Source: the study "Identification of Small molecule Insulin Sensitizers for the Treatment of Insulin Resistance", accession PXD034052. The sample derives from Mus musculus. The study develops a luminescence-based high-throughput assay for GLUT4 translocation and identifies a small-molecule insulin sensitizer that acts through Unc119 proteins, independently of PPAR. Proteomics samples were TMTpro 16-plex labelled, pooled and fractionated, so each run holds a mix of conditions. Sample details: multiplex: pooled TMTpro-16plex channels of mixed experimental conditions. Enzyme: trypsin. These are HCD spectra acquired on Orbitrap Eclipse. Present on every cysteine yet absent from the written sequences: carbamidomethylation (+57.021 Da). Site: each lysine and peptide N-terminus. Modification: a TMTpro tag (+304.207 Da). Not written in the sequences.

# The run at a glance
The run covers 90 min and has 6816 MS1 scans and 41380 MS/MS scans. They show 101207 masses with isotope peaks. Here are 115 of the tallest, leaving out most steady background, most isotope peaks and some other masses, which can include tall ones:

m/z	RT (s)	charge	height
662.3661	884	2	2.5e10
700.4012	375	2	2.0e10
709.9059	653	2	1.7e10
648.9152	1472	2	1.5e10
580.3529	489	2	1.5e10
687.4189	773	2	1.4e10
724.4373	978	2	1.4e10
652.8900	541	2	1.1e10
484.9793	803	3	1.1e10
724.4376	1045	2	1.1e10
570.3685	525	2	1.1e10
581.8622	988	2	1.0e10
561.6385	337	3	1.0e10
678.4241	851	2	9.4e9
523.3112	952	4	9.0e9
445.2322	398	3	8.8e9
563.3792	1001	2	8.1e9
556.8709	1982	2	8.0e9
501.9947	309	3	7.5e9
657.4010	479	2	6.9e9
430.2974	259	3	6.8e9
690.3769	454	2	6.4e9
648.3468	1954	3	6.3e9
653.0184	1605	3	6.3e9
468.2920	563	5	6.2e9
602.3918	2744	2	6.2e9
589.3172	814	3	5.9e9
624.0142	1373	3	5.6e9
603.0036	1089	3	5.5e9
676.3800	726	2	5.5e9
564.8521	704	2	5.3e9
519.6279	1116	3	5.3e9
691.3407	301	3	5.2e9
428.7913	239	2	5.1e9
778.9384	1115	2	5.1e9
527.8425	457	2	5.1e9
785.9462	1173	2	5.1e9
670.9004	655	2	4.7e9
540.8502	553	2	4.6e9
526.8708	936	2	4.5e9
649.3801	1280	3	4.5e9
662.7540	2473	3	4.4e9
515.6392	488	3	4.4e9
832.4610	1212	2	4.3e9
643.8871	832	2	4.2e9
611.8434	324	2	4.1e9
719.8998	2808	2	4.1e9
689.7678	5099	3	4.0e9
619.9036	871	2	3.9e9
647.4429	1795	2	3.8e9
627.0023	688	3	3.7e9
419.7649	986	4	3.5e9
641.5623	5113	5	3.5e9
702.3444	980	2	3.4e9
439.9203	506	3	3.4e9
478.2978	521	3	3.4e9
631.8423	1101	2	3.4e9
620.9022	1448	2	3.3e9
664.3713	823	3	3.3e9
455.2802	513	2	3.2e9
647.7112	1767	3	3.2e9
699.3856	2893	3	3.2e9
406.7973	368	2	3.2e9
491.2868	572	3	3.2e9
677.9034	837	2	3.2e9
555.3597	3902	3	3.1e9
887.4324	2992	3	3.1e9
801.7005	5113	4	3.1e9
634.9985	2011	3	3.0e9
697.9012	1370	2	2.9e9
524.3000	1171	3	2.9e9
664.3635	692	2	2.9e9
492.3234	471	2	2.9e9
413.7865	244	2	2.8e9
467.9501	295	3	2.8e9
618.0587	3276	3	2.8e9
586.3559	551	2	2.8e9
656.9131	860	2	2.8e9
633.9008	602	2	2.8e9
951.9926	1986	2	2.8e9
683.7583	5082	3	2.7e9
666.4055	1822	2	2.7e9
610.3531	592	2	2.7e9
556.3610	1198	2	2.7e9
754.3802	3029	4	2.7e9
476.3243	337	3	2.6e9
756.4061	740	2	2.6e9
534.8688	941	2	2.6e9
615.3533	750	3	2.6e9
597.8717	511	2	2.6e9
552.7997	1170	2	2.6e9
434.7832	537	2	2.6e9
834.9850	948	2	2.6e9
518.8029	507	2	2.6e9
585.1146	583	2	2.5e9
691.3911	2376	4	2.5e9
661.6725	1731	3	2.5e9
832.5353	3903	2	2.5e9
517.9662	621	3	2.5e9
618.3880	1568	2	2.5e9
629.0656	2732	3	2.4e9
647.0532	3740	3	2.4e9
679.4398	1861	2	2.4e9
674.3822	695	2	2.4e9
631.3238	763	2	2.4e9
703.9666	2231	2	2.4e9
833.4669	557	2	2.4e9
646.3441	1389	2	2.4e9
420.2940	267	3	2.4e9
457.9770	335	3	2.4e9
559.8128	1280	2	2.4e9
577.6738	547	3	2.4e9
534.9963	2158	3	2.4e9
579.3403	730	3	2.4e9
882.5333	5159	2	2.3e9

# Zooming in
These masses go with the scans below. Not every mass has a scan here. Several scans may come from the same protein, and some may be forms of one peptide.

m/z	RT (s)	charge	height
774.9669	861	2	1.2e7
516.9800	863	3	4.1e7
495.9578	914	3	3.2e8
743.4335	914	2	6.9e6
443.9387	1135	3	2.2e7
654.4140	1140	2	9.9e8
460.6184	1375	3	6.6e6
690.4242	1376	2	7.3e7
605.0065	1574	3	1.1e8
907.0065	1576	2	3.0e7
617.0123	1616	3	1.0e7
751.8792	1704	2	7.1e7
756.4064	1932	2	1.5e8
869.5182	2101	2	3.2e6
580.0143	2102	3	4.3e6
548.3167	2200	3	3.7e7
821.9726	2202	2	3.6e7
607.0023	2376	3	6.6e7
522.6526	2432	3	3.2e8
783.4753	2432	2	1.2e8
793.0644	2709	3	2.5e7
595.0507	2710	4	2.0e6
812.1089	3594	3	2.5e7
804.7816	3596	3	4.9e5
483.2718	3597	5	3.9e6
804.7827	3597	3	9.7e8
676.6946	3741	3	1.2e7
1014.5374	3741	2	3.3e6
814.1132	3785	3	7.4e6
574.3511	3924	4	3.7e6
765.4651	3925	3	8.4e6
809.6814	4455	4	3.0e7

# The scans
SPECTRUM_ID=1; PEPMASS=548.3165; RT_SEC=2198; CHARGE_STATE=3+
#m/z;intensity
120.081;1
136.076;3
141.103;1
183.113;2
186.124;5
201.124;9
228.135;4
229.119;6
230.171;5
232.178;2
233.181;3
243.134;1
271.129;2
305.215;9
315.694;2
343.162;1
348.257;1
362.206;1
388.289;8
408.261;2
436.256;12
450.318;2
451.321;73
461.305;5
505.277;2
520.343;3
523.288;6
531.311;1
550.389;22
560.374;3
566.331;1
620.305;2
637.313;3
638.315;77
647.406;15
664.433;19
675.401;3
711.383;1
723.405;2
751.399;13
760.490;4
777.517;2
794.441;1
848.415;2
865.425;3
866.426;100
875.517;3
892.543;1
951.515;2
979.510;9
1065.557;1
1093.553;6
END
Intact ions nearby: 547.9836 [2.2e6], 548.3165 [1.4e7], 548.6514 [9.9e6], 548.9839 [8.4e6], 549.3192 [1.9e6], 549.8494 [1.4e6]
Ion assignments: 451.321 (y1 +K), 550.389 (y2 +V), 664.433 (y3 +N), 777.517 (y4 +L), 892.543 (y5 +D), 436.256 (b1 +M), 523.288 (b2 +S), 638.315 (b3 +D), 751.399 (b4 +I), 866.426 (b5 +D), 979.510 (b6 +L), 1093.553 (b7 +N), 647.406 (y3-17), 760.490 (y4-17), 875.517 (y5-17), 505.277 (b2-18), 620.305 (b3-18), 848.415 (b5-18), 408.261 (a1), 723.405 (a4), 951.515 (a6), 1065.557 (a7), 201.124 (internal DI-28), 228.135 (internal LN), 229.119 (internal DI), 343.162 (internal DLN), 305.215 (cleaved tag)
Best candidate: MSDIDLNVK
Chance of being right: 99%
From: AHNAK nucleoprotein (Ahnak, E9Q616)

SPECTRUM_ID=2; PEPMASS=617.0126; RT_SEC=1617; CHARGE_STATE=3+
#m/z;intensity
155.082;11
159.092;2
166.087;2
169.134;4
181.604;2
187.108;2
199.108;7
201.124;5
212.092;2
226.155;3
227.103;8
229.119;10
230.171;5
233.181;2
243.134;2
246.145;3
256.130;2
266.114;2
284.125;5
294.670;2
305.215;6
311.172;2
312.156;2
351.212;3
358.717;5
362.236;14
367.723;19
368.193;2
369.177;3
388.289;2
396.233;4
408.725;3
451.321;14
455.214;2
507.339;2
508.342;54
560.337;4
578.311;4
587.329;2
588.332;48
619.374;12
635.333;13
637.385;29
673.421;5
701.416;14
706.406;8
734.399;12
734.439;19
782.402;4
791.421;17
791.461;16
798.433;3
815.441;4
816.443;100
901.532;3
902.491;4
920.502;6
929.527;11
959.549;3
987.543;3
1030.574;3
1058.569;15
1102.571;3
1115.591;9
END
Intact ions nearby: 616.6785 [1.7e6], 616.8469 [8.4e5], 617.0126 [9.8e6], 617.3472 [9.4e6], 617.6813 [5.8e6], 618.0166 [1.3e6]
Ion assignments: 451.321 (y1 +K), 508.342 (y2 +G), 637.385 (y3 +E), 734.439 (y4 +P), 367.723 (y4^2), 791.461 (y5 +G), 396.233 (y5^2), 920.502 (y6 +E), 362.236 (b1 +G), 588.332 (b3 +PE), 701.416 (b4 +I), 816.443 (b5 +D), 929.527 (b6 +I), 1058.569 (b7 +E), 1115.591 (b8 +G), 619.374 (y3-18), 358.717 (y4-18^2), 902.491 (y6-18), 798.433 (b5-18), 560.337 (a3), 673.421 (a4), 901.532 (a6), 1030.574 (a7), 155.082 (internal GP), 199.108 (internal PE-28), 201.124 (internal ID-28), 227.103 (internal PE), 229.119 (internal ID), 243.134 (internal EI), 266.114 (internal EGP-18), 284.125 (internal EGP), 455.214 (internal PEID), 305.215 (cleaved tag)
Best candidate: GPEIDIEGPEGK
Chance of being right: 99%
From: AHNAK nucleoprotein (Ahnak, E9Q616)

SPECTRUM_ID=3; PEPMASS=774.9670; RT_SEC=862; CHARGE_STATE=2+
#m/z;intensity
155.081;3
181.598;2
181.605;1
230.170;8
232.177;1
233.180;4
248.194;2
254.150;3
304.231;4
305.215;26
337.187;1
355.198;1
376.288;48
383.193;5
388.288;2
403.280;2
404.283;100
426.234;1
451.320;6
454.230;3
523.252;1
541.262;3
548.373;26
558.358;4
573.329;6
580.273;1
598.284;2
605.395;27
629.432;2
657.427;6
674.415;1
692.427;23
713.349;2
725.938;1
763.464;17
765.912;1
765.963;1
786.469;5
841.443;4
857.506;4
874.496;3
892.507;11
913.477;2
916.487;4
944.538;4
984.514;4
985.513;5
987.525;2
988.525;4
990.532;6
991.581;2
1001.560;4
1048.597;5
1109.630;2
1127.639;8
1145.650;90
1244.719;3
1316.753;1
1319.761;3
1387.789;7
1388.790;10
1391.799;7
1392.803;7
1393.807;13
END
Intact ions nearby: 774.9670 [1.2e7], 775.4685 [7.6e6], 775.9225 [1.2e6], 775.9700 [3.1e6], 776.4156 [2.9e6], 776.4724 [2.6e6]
Ion assignments: 451.320 (y1 +K), 548.373 (y2 +P), 605.395 (y3 +G), 692.427 (y4 +S), 763.464 (y5 +A), 892.507 (y6 +E), 991.581 (y7 +V), 1048.597 (y8 +G), 1145.650 (y9 +P), 573.329 (y9^2), 404.283 (b1 +V), 558.358 (b3 +PG), 657.427 (b4 +V), 786.469 (b5 +E), 857.506 (b6 +A), 944.538 (b7 +S), 1001.560 (b8 +G), 674.415 (y4-18), 874.496 (y6-18), 1127.639 (y9-18), 376.288 (a1), 629.432 (a4), 765.963 (precursor-18^2), 155.081 (internal PG), 254.150 (internal PGV), 383.193 (internal PGVE), 454.230 (internal PGVEA), 541.262 (internal PGVEAS), 305.215 (cleaved tag)
Best candidate: VPGVEASGPK
Chance of being right: 99%
From: AHNAK nucleoprotein (Ahnak, E9Q616)

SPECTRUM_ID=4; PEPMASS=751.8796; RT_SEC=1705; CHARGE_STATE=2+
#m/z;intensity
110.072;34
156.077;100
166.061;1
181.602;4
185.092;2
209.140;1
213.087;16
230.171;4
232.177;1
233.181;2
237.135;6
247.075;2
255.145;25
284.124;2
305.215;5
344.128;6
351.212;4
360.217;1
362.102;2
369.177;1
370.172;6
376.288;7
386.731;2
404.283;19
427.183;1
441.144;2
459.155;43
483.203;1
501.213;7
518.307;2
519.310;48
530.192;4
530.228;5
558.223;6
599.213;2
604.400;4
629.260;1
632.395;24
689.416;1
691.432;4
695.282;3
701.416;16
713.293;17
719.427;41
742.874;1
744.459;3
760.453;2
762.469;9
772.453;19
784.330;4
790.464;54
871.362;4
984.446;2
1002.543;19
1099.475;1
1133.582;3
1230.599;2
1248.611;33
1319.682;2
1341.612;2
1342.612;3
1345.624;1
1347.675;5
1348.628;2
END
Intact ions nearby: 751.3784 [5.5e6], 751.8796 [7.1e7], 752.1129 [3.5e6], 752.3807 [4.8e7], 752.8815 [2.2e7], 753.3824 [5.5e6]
Ion assignments: 156.077 (y1 +H), 255.145 (y2 +V), 370.172 (y3 +D), 501.213 (y4 +M), 713.293 (y6 +PD), 784.330 (y7 +A), 871.362 (y8 +S), 984.446 (y9 +I), 1099.475 (y10 +D), 404.283 (b1 +V), 519.310 (b2 +D), 632.395 (b3 +I), 719.427 (b4 +S), 790.464 (b5 +A), 1002.543 (b7 +PD), 1133.582 (b8 +M), 1248.611 (b9 +D), 1347.675 (b10 +V), 237.135 (y2-18), 483.203 (y4-18), 695.282 (y6-18), 427.183 (y8-18^2), 701.416 (b4-18), 772.453 (b5-18), 1230.599 (b9-18), 376.288 (a1), 604.400 (a3), 691.432 (a4), 762.469 (a5), 1319.682 (a10), 742.874 (precursor-18^2), 185.092 (internal PD-28), 213.087 (internal PD), 247.075 (internal DM), 284.124 (internal APD), 344.128 (internal PDM), 362.102 (internal DMD), 459.155 (internal PDMD), 558.223 (internal PDMDV), 110.072 (H immonium), 305.215 (cleaved tag)
Best candidate: VDISAPDMDVH
Chance of being right: 99%
From: AHNAK nucleoprotein (Ahnak, E9Q616)

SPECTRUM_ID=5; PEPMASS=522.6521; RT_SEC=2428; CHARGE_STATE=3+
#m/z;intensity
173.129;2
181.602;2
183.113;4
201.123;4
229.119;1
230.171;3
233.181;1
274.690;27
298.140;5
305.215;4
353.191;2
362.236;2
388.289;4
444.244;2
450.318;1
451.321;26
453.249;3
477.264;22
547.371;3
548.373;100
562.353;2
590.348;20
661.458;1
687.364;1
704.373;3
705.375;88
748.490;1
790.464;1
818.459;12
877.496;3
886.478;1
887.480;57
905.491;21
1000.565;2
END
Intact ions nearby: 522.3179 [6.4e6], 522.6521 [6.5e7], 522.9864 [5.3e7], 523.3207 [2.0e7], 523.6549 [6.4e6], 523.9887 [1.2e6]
Ion assignments: 451.321 (y1 +K), 548.373 (y2 +P), 274.690 (y2^2), 661.458 (y3 +I), 748.490 (y4 +S), 362.236 (b1 +G), 477.264 (b2 +D), 590.348 (b3 +L), 705.375 (b4 +D), 818.459 (b5 +I), 905.491 (b6 +S), 687.364 (b4-18), 887.480 (b6-18), 1000.565 (b7-18), 562.353 (a3), 790.464 (a5), 877.496 (a6), 173.129 (internal IS-28), 183.113 (internal IS-18), 201.123 (internal IS), 229.119 (internal DL), 305.215 (cleaved tag)
Best candidate: GDLDISIPK
Chance of being right: 99%
From: AHNAK nucleoprotein (Ahnak, E9Q616)

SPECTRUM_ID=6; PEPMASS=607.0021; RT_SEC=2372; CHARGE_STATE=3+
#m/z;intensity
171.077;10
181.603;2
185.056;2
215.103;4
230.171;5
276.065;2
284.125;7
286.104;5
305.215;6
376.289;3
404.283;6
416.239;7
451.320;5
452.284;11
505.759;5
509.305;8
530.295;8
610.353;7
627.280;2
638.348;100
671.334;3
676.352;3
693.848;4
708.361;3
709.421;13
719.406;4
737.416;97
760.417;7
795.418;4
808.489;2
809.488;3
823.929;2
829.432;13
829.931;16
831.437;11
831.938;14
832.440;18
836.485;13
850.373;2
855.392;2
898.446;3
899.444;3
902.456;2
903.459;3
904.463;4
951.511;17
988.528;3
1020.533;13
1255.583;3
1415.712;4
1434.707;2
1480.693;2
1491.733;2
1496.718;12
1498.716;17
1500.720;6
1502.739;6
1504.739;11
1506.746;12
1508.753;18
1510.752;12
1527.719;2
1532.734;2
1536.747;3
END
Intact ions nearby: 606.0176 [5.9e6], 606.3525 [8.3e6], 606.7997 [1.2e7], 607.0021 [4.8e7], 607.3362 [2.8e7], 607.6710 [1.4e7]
Ion assignments: 451.320 (y1 +K), 809.488 (y4 +MNL), 530.295 (y6^2 +LD(+21.98)), 1415.712 (y10), 708.361 (y10^2), 404.283 (b1 +V), 760.417 (b5), 1255.583 (b9), 376.289 (a1), 305.215 (cleaved tag)
Best candidate: VSGPDLDMNLK and a sodium ion in place of a proton (+21.982 Da), position not fixed by the fragments
Chance of being right: 40%
From: AHNAK nucleoprotein (Ahnak, E9Q616), if the peptide is right

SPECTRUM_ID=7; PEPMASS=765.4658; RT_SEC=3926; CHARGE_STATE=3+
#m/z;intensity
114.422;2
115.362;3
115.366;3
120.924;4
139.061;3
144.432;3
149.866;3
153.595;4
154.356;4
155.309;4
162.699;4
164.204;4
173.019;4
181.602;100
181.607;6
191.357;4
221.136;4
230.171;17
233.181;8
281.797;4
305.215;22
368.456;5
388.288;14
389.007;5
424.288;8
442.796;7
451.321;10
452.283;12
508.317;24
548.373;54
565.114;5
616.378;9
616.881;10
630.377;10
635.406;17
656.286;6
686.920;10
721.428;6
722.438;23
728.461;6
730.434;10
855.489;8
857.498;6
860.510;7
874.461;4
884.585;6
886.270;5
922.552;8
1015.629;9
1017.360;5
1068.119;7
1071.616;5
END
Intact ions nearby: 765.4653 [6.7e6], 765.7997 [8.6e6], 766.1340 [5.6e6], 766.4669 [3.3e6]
Ion assignments: 451.321 (y1 +K), 548.373 (y2 +P), 635.406 (y3 +S), 722.438 (y4 +S), 922.552 (y6 +SI), 452.283 (b1 +F), 884.585 (b2 +K), 442.796 (b2^2), 1015.629 (b3 +M), 508.317 (b3^2), 630.377 (b5^2 +PF), 686.920 (b6^2 +L), 730.434 (b7^2 +S), 721.428 (b7-18^2), 424.288 (a1), 305.215 (cleaved tag)
Best candidate: FKMPFLSISSPK
Chance of being right: 99%
From: AHNAK nucleoprotein (Ahnak, E9Q616)

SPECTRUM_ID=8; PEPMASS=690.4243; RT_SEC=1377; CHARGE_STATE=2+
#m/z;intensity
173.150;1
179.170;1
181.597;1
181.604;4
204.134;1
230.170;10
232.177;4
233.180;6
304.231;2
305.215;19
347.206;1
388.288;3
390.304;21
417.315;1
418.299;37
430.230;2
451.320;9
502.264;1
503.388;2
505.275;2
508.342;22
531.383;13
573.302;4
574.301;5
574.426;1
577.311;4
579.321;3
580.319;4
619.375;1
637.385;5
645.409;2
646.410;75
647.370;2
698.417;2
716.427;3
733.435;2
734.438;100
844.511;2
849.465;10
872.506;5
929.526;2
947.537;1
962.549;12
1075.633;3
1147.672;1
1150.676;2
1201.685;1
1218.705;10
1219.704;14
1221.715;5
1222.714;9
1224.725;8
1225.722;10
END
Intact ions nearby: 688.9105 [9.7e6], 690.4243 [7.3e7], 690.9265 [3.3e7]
Ion assignments: 451.320 (y1 +K), 508.342 (y2 +G), 637.385 (y3 +E), 734.438 (y4 +P), 962.549 (y6 +EV), 418.299 (b1 +I), 646.410 (b3 +EV), 872.506 (b5 +PE), 929.526 (b6 +G), 619.375 (y3-18), 716.427 (y4-18), 390.304 (a1), 844.511 (a5), 305.215 (cleaved tag)
Best candidate: IEVPEGK
Chance of being right: 98%
From: AHNAK nucleoprotein (Ahnak, E9Q616)

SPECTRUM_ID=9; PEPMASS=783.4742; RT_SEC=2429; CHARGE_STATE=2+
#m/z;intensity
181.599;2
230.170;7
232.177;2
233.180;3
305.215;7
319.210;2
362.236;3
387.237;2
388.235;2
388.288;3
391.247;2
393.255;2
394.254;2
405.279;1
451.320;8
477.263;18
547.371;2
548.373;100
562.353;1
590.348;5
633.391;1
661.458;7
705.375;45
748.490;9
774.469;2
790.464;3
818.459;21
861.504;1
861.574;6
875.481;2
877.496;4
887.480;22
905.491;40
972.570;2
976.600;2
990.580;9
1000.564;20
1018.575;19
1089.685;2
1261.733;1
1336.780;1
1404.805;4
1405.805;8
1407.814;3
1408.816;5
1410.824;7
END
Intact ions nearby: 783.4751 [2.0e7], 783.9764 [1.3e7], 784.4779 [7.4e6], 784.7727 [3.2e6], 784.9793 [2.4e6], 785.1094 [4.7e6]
Same neutral mass as scan 5, at another charge and at about the same time. The peaks in common include that scan's b3, b4, b5, b6, y1, y2, y3 and y4.
Ion assignments: 451.320 (y1 +K), 548.373 (y2 +P), 661.458 (y3 +I), 748.490 (y4 +S), 861.574 (y5 +I), 976.600 (y6 +D), 1089.685 (y7 +L), 362.236 (b1 +G), 477.263 (b2 +D), 590.348 (b3 +L), 705.375 (b4 +D), 818.459 (b5 +I), 905.491 (b6 +S), 1018.575 (b7 +I), 887.480 (b6-18), 1000.564 (b7-18), 562.353 (a3), 790.464 (a5), 877.496 (a6), 990.580 (a7), 774.469 (precursor-18^2), 305.215 (cleaved tag)
Best candidate: GDLDISIPK
Chance of being right: 99%
From: AHNAK nucleoprotein (Ahnak, E9Q616)

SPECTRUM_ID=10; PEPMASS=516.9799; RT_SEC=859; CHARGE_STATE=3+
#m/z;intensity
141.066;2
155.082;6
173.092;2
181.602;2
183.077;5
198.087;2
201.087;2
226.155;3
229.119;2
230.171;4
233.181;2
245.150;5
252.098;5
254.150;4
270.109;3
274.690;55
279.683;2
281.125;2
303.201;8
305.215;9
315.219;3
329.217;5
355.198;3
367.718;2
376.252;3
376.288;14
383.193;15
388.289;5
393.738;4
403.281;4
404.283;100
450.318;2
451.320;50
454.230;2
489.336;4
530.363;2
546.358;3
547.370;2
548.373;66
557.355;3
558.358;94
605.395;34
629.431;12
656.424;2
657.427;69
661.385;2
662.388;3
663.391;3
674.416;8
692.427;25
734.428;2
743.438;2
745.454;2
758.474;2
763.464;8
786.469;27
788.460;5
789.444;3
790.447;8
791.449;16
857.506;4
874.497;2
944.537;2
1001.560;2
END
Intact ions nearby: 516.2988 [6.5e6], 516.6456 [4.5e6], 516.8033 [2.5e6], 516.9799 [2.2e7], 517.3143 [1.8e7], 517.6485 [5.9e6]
The same neutral mass as scan 3, in a different charge state and at about the same time. Shared peaks include scan 3's b6, b7, b8, y1, y2, y3, y4 and y5.
Ion assignments: 451.320 (y1 +K), 548.373 (y2 +P), 274.690 (y2^2), 605.395 (y3 +G), 303.201 (y3^2), 692.427 (y4 +S), 763.464 (y5 +A), 404.283 (b1 +V), 558.358 (b3 +PG), 657.427 (b4 +V), 786.469 (b5 +E), 857.506 (b6 +A), 944.537 (b7 +S), 1001.560 (b8 +G), 674.416 (y4-18), 745.454 (y5-18), 874.497 (y6-18), 376.288 (a1), 530.363 (a3), 629.431 (a4), 758.474 (a5), 155.082 (internal PG), 173.092 (internal EA-28), 183.077 (internal EA-18), 201.087 (internal EA), 229.119 (internal VE), 254.150 (internal PGV), 383.193 (internal PGVE), 454.230 (internal PGVEA), 305.215 (cleaved tag)
Best candidate: VPGVEASGPK
Chance of being right: 99%
From: AHNAK nucleoprotein (Ahnak, E9Q616)

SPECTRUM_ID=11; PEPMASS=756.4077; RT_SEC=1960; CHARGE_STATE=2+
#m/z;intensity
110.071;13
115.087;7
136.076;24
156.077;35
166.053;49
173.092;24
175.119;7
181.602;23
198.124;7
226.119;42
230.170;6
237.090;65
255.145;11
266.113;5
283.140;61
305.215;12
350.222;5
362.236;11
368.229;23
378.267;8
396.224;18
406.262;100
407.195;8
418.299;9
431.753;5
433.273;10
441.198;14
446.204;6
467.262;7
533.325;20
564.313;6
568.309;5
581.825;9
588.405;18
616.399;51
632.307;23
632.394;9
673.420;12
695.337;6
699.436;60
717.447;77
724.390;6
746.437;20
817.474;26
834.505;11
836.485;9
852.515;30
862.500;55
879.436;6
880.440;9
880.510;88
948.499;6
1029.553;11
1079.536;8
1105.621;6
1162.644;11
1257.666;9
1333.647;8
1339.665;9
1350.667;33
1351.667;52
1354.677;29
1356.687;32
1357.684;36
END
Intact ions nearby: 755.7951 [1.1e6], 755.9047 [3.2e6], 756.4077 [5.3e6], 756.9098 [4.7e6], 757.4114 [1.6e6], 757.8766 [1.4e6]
Ion assignments: 156.077 (y1 +H), 255.145 (y2 +V), 695.337 (y6), 418.299 (b1 +L), 533.325 (b2 +D), 632.394 (b3 +V), 746.437 (b4 +N), 817.474 (b5 +A), 1029.553 (b7 +PD), 1257.666 (b9 +ID), 110.071 (H immonium), 305.215 (cleaved tag)
Best candidate: LDVNAPDIDVH
Chance of being right: 85%
From: AHNAK nucleoprotein (Ahnak, E9Q616)

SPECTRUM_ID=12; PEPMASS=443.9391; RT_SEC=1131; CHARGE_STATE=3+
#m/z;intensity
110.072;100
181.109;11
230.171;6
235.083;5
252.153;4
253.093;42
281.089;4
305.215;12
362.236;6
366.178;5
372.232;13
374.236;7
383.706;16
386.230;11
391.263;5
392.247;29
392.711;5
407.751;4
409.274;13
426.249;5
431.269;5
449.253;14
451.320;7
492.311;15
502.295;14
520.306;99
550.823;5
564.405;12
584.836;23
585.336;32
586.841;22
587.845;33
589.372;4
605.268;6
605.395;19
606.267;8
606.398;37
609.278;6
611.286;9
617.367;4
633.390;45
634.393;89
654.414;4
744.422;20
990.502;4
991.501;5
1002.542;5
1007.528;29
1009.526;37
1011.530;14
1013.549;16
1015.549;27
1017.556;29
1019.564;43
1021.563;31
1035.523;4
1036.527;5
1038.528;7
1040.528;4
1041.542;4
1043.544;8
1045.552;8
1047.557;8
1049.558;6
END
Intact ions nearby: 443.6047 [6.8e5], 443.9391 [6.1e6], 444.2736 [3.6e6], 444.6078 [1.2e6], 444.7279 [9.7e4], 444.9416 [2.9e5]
Ion assignments: 451.320 (y1 +K), 564.405 (y2 +L), 362.236 (b1 +G), 520.306 (b3 +AS), 502.295 (b3-18), 492.311 (a3), 305.215 (cleaved tag)
Best candidate: GASVM(+15.99)LK
Chance of being right: 45%

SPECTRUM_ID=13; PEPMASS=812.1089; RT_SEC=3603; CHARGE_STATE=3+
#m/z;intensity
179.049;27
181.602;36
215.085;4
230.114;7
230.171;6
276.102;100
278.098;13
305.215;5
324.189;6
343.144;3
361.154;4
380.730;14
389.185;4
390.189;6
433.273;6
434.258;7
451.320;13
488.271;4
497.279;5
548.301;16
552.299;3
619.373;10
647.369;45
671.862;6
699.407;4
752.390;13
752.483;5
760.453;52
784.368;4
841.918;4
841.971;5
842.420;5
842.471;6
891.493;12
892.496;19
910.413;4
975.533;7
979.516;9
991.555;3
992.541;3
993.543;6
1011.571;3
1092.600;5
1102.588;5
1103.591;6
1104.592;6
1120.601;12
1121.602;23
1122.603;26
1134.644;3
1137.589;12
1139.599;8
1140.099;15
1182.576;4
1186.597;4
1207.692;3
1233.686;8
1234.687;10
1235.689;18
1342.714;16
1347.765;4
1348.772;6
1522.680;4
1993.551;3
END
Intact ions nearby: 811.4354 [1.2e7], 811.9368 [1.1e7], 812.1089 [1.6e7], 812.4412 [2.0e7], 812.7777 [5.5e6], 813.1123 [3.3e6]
Ion assignments: 451.320 (y1 +K), 752.483 (y4 +TSL), 434.258 (y5^2 +D), 1342.714 (y10), 671.862 (y10^2), 841.971 (y13^2 +LNI), 433.273 (b1 +Q), 752.390 (b4 +GFD), 979.516 (b6 +LN), 1092.600 (b7 +I), 305.215 (cleaved tag), 842.471 (y13^2 13C)
Best candidate: QGFDLNIPGGEIDTSLK, carrying a sodium ion in place of a proton (+21.982 Da) at an undetermined site
Chance of being right: 40%
From: AHNAK nucleoprotein (Ahnak, E9Q616), if the peptide is right

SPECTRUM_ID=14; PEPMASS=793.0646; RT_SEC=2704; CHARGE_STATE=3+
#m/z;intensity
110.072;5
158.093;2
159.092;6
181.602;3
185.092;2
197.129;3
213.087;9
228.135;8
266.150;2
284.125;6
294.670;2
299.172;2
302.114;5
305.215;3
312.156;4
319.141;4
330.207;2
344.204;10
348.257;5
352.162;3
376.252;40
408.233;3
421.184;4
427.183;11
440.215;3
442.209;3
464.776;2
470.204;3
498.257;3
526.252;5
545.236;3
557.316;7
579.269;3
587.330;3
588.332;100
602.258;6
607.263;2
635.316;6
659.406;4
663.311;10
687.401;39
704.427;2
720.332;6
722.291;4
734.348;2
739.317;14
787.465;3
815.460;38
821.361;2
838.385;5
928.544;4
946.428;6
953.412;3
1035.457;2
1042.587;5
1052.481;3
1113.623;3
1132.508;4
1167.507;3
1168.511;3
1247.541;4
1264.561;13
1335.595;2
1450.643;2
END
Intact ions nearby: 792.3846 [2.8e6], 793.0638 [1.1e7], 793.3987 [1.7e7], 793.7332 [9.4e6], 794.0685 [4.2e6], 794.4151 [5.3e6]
Ion assignments: 319.141 (y2 +WN), 545.236 (y4 +PE), 602.258 (y5 +G), 739.317 (y6 +H), 838.385 (y7 +V), 953.412 (y8 +D), 1052.481 (y9 +V), 1167.507 (y10 +D), 1264.561 (y11 +P), 1335.595 (y12 +A), 376.252 (b1 +A), 588.332 (b3 +PD), 687.401 (b4 +V), 815.460 (b5 +Q), 928.544 (b6 +L), 1042.587 (b7 +N), 1113.623 (b8 +A), 302.114 (y2-17), 722.291 (y6-17), 821.361 (y7-17), 1035.457 (y9-17), 1247.541 (y11-17), 348.257 (a1), 659.406 (a4), 787.465 (a5), 185.092 (internal PD-28), 213.087 (internal PD), 228.135 (internal VQ), 284.125 (internal APD), 299.172 (internal LNA), 312.156 (internal PDV), 352.162 (internal DVH), 421.184 (internal HGPE), 427.183 (internal PDVD), 440.215 (internal PDVQ), 470.204 (internal GPEW), 526.252 (internal PDVDV), 663.311 (internal PDVDVH), 110.072 (H immonium), 159.092 (W immonium), 305.215 (cleaved tag), 1168.511 (y10 13C)
Best candidate: APDVQLNAPDVDVHGPEWN
Chance of being right: 99%
From: AHNAK nucleoprotein (Ahnak, E9Q616)

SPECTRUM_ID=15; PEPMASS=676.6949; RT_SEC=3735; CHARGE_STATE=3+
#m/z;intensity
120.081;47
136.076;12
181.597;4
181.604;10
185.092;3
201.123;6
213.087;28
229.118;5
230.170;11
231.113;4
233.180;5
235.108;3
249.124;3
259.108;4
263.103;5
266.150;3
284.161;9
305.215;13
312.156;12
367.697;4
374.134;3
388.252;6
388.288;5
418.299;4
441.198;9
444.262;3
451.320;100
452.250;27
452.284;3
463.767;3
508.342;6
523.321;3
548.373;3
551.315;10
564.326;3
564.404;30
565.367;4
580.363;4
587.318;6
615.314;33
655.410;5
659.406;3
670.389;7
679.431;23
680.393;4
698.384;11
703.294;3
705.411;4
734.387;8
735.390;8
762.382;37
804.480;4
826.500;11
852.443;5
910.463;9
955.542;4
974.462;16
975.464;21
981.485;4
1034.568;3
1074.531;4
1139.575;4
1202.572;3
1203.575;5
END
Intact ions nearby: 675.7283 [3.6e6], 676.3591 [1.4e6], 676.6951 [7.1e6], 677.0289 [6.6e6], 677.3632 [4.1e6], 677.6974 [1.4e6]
Ion assignments: 451.320 (y1 +K), 564.404 (y2 +I), 679.431 (y3 +D), 826.500 (y4 +F), 955.542 (y5 +E), 452.250 (b1 +M(+15.99)), 615.314 (b2 +Y), 762.382 (b3 +F), 974.462 (b5 +PD), 1202.572 (b7 +VE), 698.384 (y9-18^2), 551.315 (b2-64), 910.463 (b5-64), 587.318 (a2), 734.387 (a3), 185.092 (internal PD-28), 201.123 (internal VE-28), 213.087 (internal PD), 229.118 (internal VE), 235.108 (internal FD-28), 263.103 (internal FD), 312.156 (internal PDV), 441.198 (internal PDVE), 703.294 (internal PDVEFD), 120.081 (F immonium), 136.076 (Y immonium), 305.215 (cleaved tag)
Best candidate: M(+15.99)YFPDVEFDIK
Chance of being right: 99%
From: AHNAK nucleoprotein (Ahnak, E9Q616)

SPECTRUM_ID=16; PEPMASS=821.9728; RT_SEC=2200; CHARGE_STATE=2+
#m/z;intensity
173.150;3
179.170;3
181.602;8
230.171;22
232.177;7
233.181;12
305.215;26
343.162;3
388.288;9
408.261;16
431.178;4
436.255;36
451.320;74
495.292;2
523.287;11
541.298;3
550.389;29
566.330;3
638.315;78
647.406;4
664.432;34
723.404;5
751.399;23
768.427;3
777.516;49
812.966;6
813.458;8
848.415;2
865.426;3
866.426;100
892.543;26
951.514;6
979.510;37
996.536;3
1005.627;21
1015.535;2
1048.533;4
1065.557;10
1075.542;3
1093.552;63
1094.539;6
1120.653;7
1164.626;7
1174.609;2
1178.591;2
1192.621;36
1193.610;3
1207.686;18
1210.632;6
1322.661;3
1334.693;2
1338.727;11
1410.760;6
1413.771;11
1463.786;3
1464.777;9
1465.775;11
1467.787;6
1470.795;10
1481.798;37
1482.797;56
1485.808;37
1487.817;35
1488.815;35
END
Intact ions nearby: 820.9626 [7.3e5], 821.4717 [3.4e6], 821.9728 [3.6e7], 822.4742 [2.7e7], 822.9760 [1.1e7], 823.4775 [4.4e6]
The same neutral mass as scan 1, at another charge and at about the same time. The peaks in common include scan 1's b5, b6, b7, y1, y2, y3, y4 and y5.
Ion assignments: 451.320 (y1 +K), 550.389 (y2 +V), 664.432 (y3 +N), 777.516 (y4 +L), 892.543 (y5 +D), 1005.627 (y6 +I), 1120.653 (y7 +D), 1207.686 (y8 +S), 436.255 (b1 +M), 523.287 (b2 +S), 638.315 (b3 +D), 751.399 (b4 +I), 866.426 (b5 +D), 979.510 (b6 +L), 1093.552 (b7 +N), 1192.621 (b8 +V), 647.406 (y3-17), 848.415 (b5-18), 1075.542 (b7-18), 1174.609 (b8-18), 408.261 (a1), 495.292 (a2), 723.404 (a4), 951.514 (a6), 1065.557 (a7), 1164.626 (a8), 812.966 (precursor-18^2), 813.458 (precursor-17^2), 343.162 (internal DLN), 431.178 (internal SDID), 305.215 (cleaved tag)
Best candidate: MSDIDLNVK
Chance of being right: 99%
From: AHNAK nucleoprotein (Ahnak, E9Q616)

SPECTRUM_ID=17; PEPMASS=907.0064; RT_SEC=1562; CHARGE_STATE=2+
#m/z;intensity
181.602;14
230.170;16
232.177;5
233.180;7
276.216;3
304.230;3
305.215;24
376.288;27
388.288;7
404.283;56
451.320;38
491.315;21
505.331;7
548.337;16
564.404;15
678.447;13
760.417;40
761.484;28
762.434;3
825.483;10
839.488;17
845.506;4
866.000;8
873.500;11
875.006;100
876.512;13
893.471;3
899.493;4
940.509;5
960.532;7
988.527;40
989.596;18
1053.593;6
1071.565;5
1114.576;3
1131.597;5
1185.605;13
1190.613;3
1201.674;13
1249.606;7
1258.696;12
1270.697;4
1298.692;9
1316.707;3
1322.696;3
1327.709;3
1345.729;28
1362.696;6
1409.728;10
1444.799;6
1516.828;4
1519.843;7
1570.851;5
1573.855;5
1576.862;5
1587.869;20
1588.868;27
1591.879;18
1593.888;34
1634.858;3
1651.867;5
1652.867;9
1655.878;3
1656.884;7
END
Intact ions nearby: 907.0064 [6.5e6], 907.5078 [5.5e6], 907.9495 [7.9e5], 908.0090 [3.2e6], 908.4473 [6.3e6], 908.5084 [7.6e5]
Ion assignments: 451.320 (y1 +K), 564.404 (y2 +L), 678.447 (y3 +N), 825.483 (y4 +M(+15.99)), 940.509 (y5 +D), 1053.593 (y6 +L), 1322.696 (y9 +GPD), 1409.728 (y10 +S), 404.283 (b1 +V), 491.315 (b2 +S), 548.337 (b3 +G), 760.417 (b5 +PD), 873.500 (b6 +L), 988.527 (b7 +D), 1249.606 (b9 +M(+15.99)N), 1362.696 (b10 +L), 761.484 (y4-64), 876.512 (y5-64), 989.596 (y6-64), 1201.674 (y8-64), 1258.696 (y9-64), 1345.729 (y10-64), 1071.565 (b8-64), 1185.605 (b9-64), 1298.692 (b10-64), 376.288 (a1), 845.506 (a6), 960.532 (a7), 875.006 (precursor-64^2), 305.215 (cleaved tag)
Best candidate: VSGPDLDM(+15.99)NLK
Chance of being right: 99%
From: AHNAK nucleoprotein (Ahnak, E9Q616)

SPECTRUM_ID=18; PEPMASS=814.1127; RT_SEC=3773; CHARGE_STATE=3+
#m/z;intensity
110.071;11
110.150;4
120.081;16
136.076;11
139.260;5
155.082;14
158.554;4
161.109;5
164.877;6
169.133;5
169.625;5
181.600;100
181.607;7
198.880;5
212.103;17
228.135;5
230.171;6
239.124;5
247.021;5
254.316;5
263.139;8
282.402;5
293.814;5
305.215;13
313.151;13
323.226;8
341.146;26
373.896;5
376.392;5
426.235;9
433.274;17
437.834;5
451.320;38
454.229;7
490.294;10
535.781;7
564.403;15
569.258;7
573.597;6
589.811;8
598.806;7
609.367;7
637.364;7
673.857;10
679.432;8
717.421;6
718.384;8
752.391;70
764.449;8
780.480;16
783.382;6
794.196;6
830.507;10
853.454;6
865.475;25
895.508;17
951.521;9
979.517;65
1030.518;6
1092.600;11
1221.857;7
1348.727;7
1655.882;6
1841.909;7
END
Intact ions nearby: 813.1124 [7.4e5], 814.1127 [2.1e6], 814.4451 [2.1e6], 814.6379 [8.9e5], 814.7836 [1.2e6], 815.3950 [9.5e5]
Ion assignments: 451.320 (y1 +K), 564.403 (y2 +L), 679.432 (y3 +S(+27.99)), 780.480 (y4 +T), 895.508 (y5 +D), 1348.727 (y10), 433.274 (b1 +Q), 490.294 (b2 +G), 637.364 (b3 +F), 752.391 (b4 +D), 865.475 (b5 +L), 979.517 (b6 +N), 1092.600 (b7 +I), 609.367 (a3), 951.521 (a6), 155.082 (internal PG), 212.103 (internal PGG), 228.135 (internal LN), 341.146 (internal PGGE), 454.229 (internal PGGEI), 569.258 (internal PGGEID), 120.081 (F immonium), 305.215 (cleaved tag)
Best candidate: QGFDLNIPGGEIDTS(+27.99)LK
Chance of being right: 90%
From: AHNAK nucleoprotein (Ahnak, E9Q616)

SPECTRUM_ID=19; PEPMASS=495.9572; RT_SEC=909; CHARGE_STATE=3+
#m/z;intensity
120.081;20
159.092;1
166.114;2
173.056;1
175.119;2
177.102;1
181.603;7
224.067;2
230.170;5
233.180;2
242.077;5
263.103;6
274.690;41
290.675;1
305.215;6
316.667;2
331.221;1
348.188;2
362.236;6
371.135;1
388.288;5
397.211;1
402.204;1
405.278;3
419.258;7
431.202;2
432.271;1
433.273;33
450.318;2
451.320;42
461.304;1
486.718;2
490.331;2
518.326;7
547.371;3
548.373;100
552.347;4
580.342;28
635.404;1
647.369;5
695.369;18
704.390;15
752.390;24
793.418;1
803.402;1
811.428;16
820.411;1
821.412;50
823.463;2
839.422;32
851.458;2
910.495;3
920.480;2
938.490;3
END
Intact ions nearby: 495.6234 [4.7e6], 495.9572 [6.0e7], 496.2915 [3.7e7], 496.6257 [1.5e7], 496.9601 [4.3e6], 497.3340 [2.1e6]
Ion assignments: 451.320 (y1 +K), 548.373 (y2 +P), 274.690 (y2^2), 362.236 (b1 +G), 433.273 (b2 +A), 580.342 (b3 +F), 695.369 (b4 +D), 752.390 (b5 +G), 839.422 (b6 +S), 938.490 (b7 +V), 821.412 (b6-18), 920.480 (b7-18), 405.278 (a2), 552.347 (a3), 811.428 (a6), 910.495 (a7), 173.056 (internal DG), 263.103 (internal FD), 120.081 (F immonium), 305.215 (cleaved tag)
Best candidate: GAFDGSVPK
Chance of being right: 99%
From: AHNAK nucleoprotein (Ahnak, E9Q616)

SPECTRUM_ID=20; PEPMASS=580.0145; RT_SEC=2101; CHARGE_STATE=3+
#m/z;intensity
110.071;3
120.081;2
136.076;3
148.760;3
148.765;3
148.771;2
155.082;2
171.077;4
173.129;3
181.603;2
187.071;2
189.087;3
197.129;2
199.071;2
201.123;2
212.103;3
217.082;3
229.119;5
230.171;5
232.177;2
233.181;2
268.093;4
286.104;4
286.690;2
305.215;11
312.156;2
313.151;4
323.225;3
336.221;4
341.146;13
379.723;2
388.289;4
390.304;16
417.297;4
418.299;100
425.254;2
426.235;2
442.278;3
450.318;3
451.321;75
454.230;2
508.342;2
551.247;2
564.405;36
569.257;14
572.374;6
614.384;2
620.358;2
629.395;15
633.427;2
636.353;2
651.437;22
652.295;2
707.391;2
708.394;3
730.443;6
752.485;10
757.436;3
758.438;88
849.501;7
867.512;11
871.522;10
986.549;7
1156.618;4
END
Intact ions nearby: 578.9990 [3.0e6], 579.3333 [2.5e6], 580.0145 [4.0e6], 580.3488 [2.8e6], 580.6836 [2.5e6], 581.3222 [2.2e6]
Ion assignments: 451.321 (y1 +K), 564.405 (y2 +L), 651.437 (y3 +S), 752.485 (y4 +T), 867.512 (y5 +D), 418.299 (b1 +I), 572.374 (b3 +PG), 629.395 (b4 +G), 758.438 (b5 +E), 871.522 (b6 +I), 986.549 (b7 +D), 633.427 (y3-18), 849.501 (y5-18), 425.254 (y5-18^2), 1156.618 (b9-18), 390.304 (a1), 730.443 (a5), 155.082 (internal PG), 171.077 (internal TS-18), 173.129 (internal SL-28), 187.071 (internal GE), 189.087 (internal TS), 199.071 (internal DT-18), 201.123 (internal SL), 212.103 (internal PGG), 217.082 (internal DT), 229.119 (internal ID), 341.146 (internal PGGE), 454.230 (internal PGGEI), 569.257 (internal PGGEID), 305.215 (cleaved tag)
Best candidate: IPGGEIDTSLK
Chance of being right: 99%
From: AHNAK nucleoprotein (Ahnak, E9Q616)

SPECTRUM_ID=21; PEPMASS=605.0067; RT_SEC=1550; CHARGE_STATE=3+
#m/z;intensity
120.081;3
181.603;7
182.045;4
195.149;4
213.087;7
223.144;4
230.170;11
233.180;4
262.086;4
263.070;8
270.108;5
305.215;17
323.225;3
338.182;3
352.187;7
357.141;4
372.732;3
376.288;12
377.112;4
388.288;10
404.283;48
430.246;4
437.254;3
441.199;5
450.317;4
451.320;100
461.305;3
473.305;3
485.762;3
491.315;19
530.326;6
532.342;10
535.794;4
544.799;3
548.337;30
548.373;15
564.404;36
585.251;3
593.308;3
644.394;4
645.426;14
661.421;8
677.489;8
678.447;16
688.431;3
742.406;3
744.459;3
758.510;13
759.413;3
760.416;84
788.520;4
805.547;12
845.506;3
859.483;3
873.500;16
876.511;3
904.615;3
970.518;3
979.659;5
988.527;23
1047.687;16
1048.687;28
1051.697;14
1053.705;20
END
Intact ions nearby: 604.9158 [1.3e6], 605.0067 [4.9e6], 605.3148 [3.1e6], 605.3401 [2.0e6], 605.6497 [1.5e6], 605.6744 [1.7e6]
Same neutral mass as scan 17, in a different charge state and at about the same time. Shared peaks include scan 17's b2, b3, b5, b6, b7, y1, y2 and y3.
Ion assignments: 451.320 (y1 +K), 564.404 (y2 +L), 678.447 (y3 +N), 404.283 (b1 +V), 491.315 (b2 +S), 548.337 (b3 +G), 760.416 (b5 +PD), 873.500 (b6 +L), 988.527 (b7 +D), 661.421 (y3-17), 876.511 (y5-64), 473.305 (b2-18), 530.326 (b3-18), 742.406 (b5-18), 970.518 (b7-18), 376.288 (a1), 845.506 (a6), 213.087 (internal PD), 262.086 (internal M(+15.99)N), 263.070 (internal DM(+15.99)), 270.108 (internal GPD), 357.141 (internal SGPD), 377.112 (internal DM(+15.99)N), 441.199 (internal PDLD), 305.215 (cleaved tag)
Best candidate: VSGPDLDM(+15.99)NLK
Chance of being right: 99%
From: AHNAK nucleoprotein (Ahnak, E9Q616)

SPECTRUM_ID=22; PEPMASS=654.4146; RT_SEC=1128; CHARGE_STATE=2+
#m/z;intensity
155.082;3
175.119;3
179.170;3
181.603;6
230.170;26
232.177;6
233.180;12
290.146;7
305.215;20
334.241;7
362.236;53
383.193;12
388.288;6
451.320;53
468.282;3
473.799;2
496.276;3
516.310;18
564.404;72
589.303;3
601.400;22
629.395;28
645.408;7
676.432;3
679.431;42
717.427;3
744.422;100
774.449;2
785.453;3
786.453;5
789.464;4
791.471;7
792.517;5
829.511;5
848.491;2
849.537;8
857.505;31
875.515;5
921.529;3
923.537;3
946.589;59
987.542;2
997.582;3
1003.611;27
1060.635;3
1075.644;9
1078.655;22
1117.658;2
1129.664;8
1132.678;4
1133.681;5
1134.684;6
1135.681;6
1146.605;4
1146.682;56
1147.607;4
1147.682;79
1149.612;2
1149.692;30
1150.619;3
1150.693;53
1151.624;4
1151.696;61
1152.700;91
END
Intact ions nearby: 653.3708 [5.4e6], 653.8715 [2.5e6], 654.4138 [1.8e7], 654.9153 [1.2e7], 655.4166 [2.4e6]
Ion assignments: 451.320 (y1 +K), 564.404 (y2 +I), 679.431 (y3 +D), 792.517 (y4 +I), 849.537 (y5 +G), 946.589 (y6 +P), 473.799 (y6^2), 362.236 (b1 +G), 516.310 (b3 +PG), 629.395 (b4 +I), 744.422 (b5 +D), 857.505 (b6 +I), 334.241 (a1), 601.400 (a4), 829.511 (a6), 645.408 (precursor-18^2), 155.082 (internal PG), 383.193 (internal PGID), 496.276 (internal PGIDI), 305.215 (cleaved tag)
Best candidate: GPGIDIK
Chance of being right: 99%
From: AHNAK nucleoprotein (Ahnak, E9Q616)

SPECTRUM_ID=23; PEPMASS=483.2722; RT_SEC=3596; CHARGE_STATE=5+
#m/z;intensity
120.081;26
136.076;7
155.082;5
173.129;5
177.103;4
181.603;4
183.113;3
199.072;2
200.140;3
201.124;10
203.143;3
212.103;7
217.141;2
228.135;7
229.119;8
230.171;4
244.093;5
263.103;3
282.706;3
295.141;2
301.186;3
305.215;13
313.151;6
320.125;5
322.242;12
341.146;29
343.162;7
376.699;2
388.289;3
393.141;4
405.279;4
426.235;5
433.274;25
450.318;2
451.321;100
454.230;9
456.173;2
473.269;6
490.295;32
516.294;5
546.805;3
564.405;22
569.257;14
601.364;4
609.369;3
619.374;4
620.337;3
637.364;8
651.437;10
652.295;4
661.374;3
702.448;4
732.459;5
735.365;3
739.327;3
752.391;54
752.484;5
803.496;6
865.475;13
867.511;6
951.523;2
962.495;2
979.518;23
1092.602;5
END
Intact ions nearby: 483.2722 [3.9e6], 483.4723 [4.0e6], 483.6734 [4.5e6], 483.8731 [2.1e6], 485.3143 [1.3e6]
Compared with scan 18, this peptide measures about 27.99 Da lighter. The peaks in common include scan 18's b2, b3, b4, b5, b6, b7, y1 and y2. Shifted by that mass: scan 18's y3 to 651.437, y4 to 752.484, y5 to 867.511.
Ion assignments: 451.321 (y1 +K), 564.405 (y2 +L), 282.706 (y2^2), 651.437 (y3 +S), 752.484 (y4 +T), 867.511 (y5 +D), 433.274 (b1 +Q), 490.295 (b2 +G), 637.364 (b3 +F), 752.391 (b4 +D), 865.475 (b5 +L), 979.518 (b6 +N), 1092.602 (b7 +I), 546.805 (y7-17^2), 473.269 (b2-17), 620.337 (b3-17), 735.365 (b4-17), 962.495 (b6-17), 405.279 (a1), 609.369 (a3), 951.523 (a6), 155.082 (internal PG), 173.129 (internal SL-28), 183.113 (internal SL-18), 200.140 (internal LN-28), 201.124 (internal SL), 212.103 (internal PGG), 228.135 (internal LN), 229.119 (internal DL), 244.093 (internal GGE), 263.103 (internal FD), 320.125 (internal GFD), 341.146 (internal PGGE), 343.162 (internal DLN), 454.230 (internal PGGEI), 569.257 (internal PGGEID), 120.081 (F immonium), 305.215 (cleaved tag)
Best candidate: QGFDLNIPGGEIDTSLK
Chance of being right: 99%
From: AHNAK nucleoprotein (Ahnak, E9Q616)

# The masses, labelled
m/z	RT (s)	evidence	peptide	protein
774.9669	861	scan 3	VPGVEASGPK	Ahnak
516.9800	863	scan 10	VPGVEASGPK	Ahnak
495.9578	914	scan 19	GAFDGSVPK	Ahnak
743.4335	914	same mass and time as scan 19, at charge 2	GAFDGSVPK	Ahnak
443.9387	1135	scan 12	GASVM(+15.99)LK (only a guess)	-
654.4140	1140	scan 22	GPGIDIK	Ahnak
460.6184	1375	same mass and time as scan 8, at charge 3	IEVPEGK	Ahnak
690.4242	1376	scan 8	IEVPEGK	Ahnak
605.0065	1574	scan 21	VSGPDLDM(+15.99)NLK	Ahnak
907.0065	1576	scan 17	VSGPDLDM(+15.99)NLK	Ahnak
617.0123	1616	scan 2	GPEIDIEGPEGK	Ahnak
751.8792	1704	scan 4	VDISAPDMDVH	Ahnak
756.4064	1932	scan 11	LDVNAPDIDVH	Ahnak
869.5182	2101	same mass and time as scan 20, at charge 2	IPGGEIDTSLK	Ahnak
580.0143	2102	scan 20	IPGGEIDTSLK	Ahnak
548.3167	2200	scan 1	MSDIDLNVK	Ahnak
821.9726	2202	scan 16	MSDIDLNVK	Ahnak
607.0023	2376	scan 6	VSGPDLDMNLK plus a sodium ion in place of a proton (+21.982 Da), site not determined (only a guess)	Ahnak, if the peptide is right
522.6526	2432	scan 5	GDLDISIPK	Ahnak
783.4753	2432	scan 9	GDLDISIPK	Ahnak
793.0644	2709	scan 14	APDVQLNAPDVDVHGPEWN	Ahnak
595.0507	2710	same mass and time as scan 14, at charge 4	APDVQLNAPDVDVHGPEWN	Ahnak
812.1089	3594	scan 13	QGFDLNIPGGEIDTSLK plus a sodium ion in place of a proton (+21.982 Da), site not determined (only a guess)	Ahnak, if the peptide is right
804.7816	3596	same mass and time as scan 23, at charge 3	QGFDLNIPGGEIDTSLK	Ahnak
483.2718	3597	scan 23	QGFDLNIPGGEIDTSLK	Ahnak
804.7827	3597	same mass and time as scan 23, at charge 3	QGFDLNIPGGEIDTSLK	Ahnak
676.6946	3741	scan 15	M(+15.99)YFPDVEFDIK	Ahnak
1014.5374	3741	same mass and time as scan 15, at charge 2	M(+15.99)YFPDVEFDIK	Ahnak
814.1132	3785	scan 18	QGFDLNIPGGEIDTS(+27.99)LK	Ahnak
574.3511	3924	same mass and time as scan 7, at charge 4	FKMPFLSISSPK	Ahnak
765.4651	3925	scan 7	FKMPFLSISSPK	Ahnak
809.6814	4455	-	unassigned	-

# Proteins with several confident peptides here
- Scans 1, 2, 3, 4, 5, 7, 8, 9, 10, 11, 14, 15, 16, 17, 18, 19, 20, 21, 22 and 23: 15 peptides of AHNAK nucleoprotein (Ahnak, E9Q616). These scans cover residues 2988-2998, 3131-3142, 3181-3199, 4076-4086, 4194-4200, 4213-4219, 4268-4279, 4299-4307, 4313-4321, 4643-4651, 4820-4836, 4868-4878, 4925-4934 and 5077-5087 of its 5656 residues. Scans 6 and 13 may belong here too.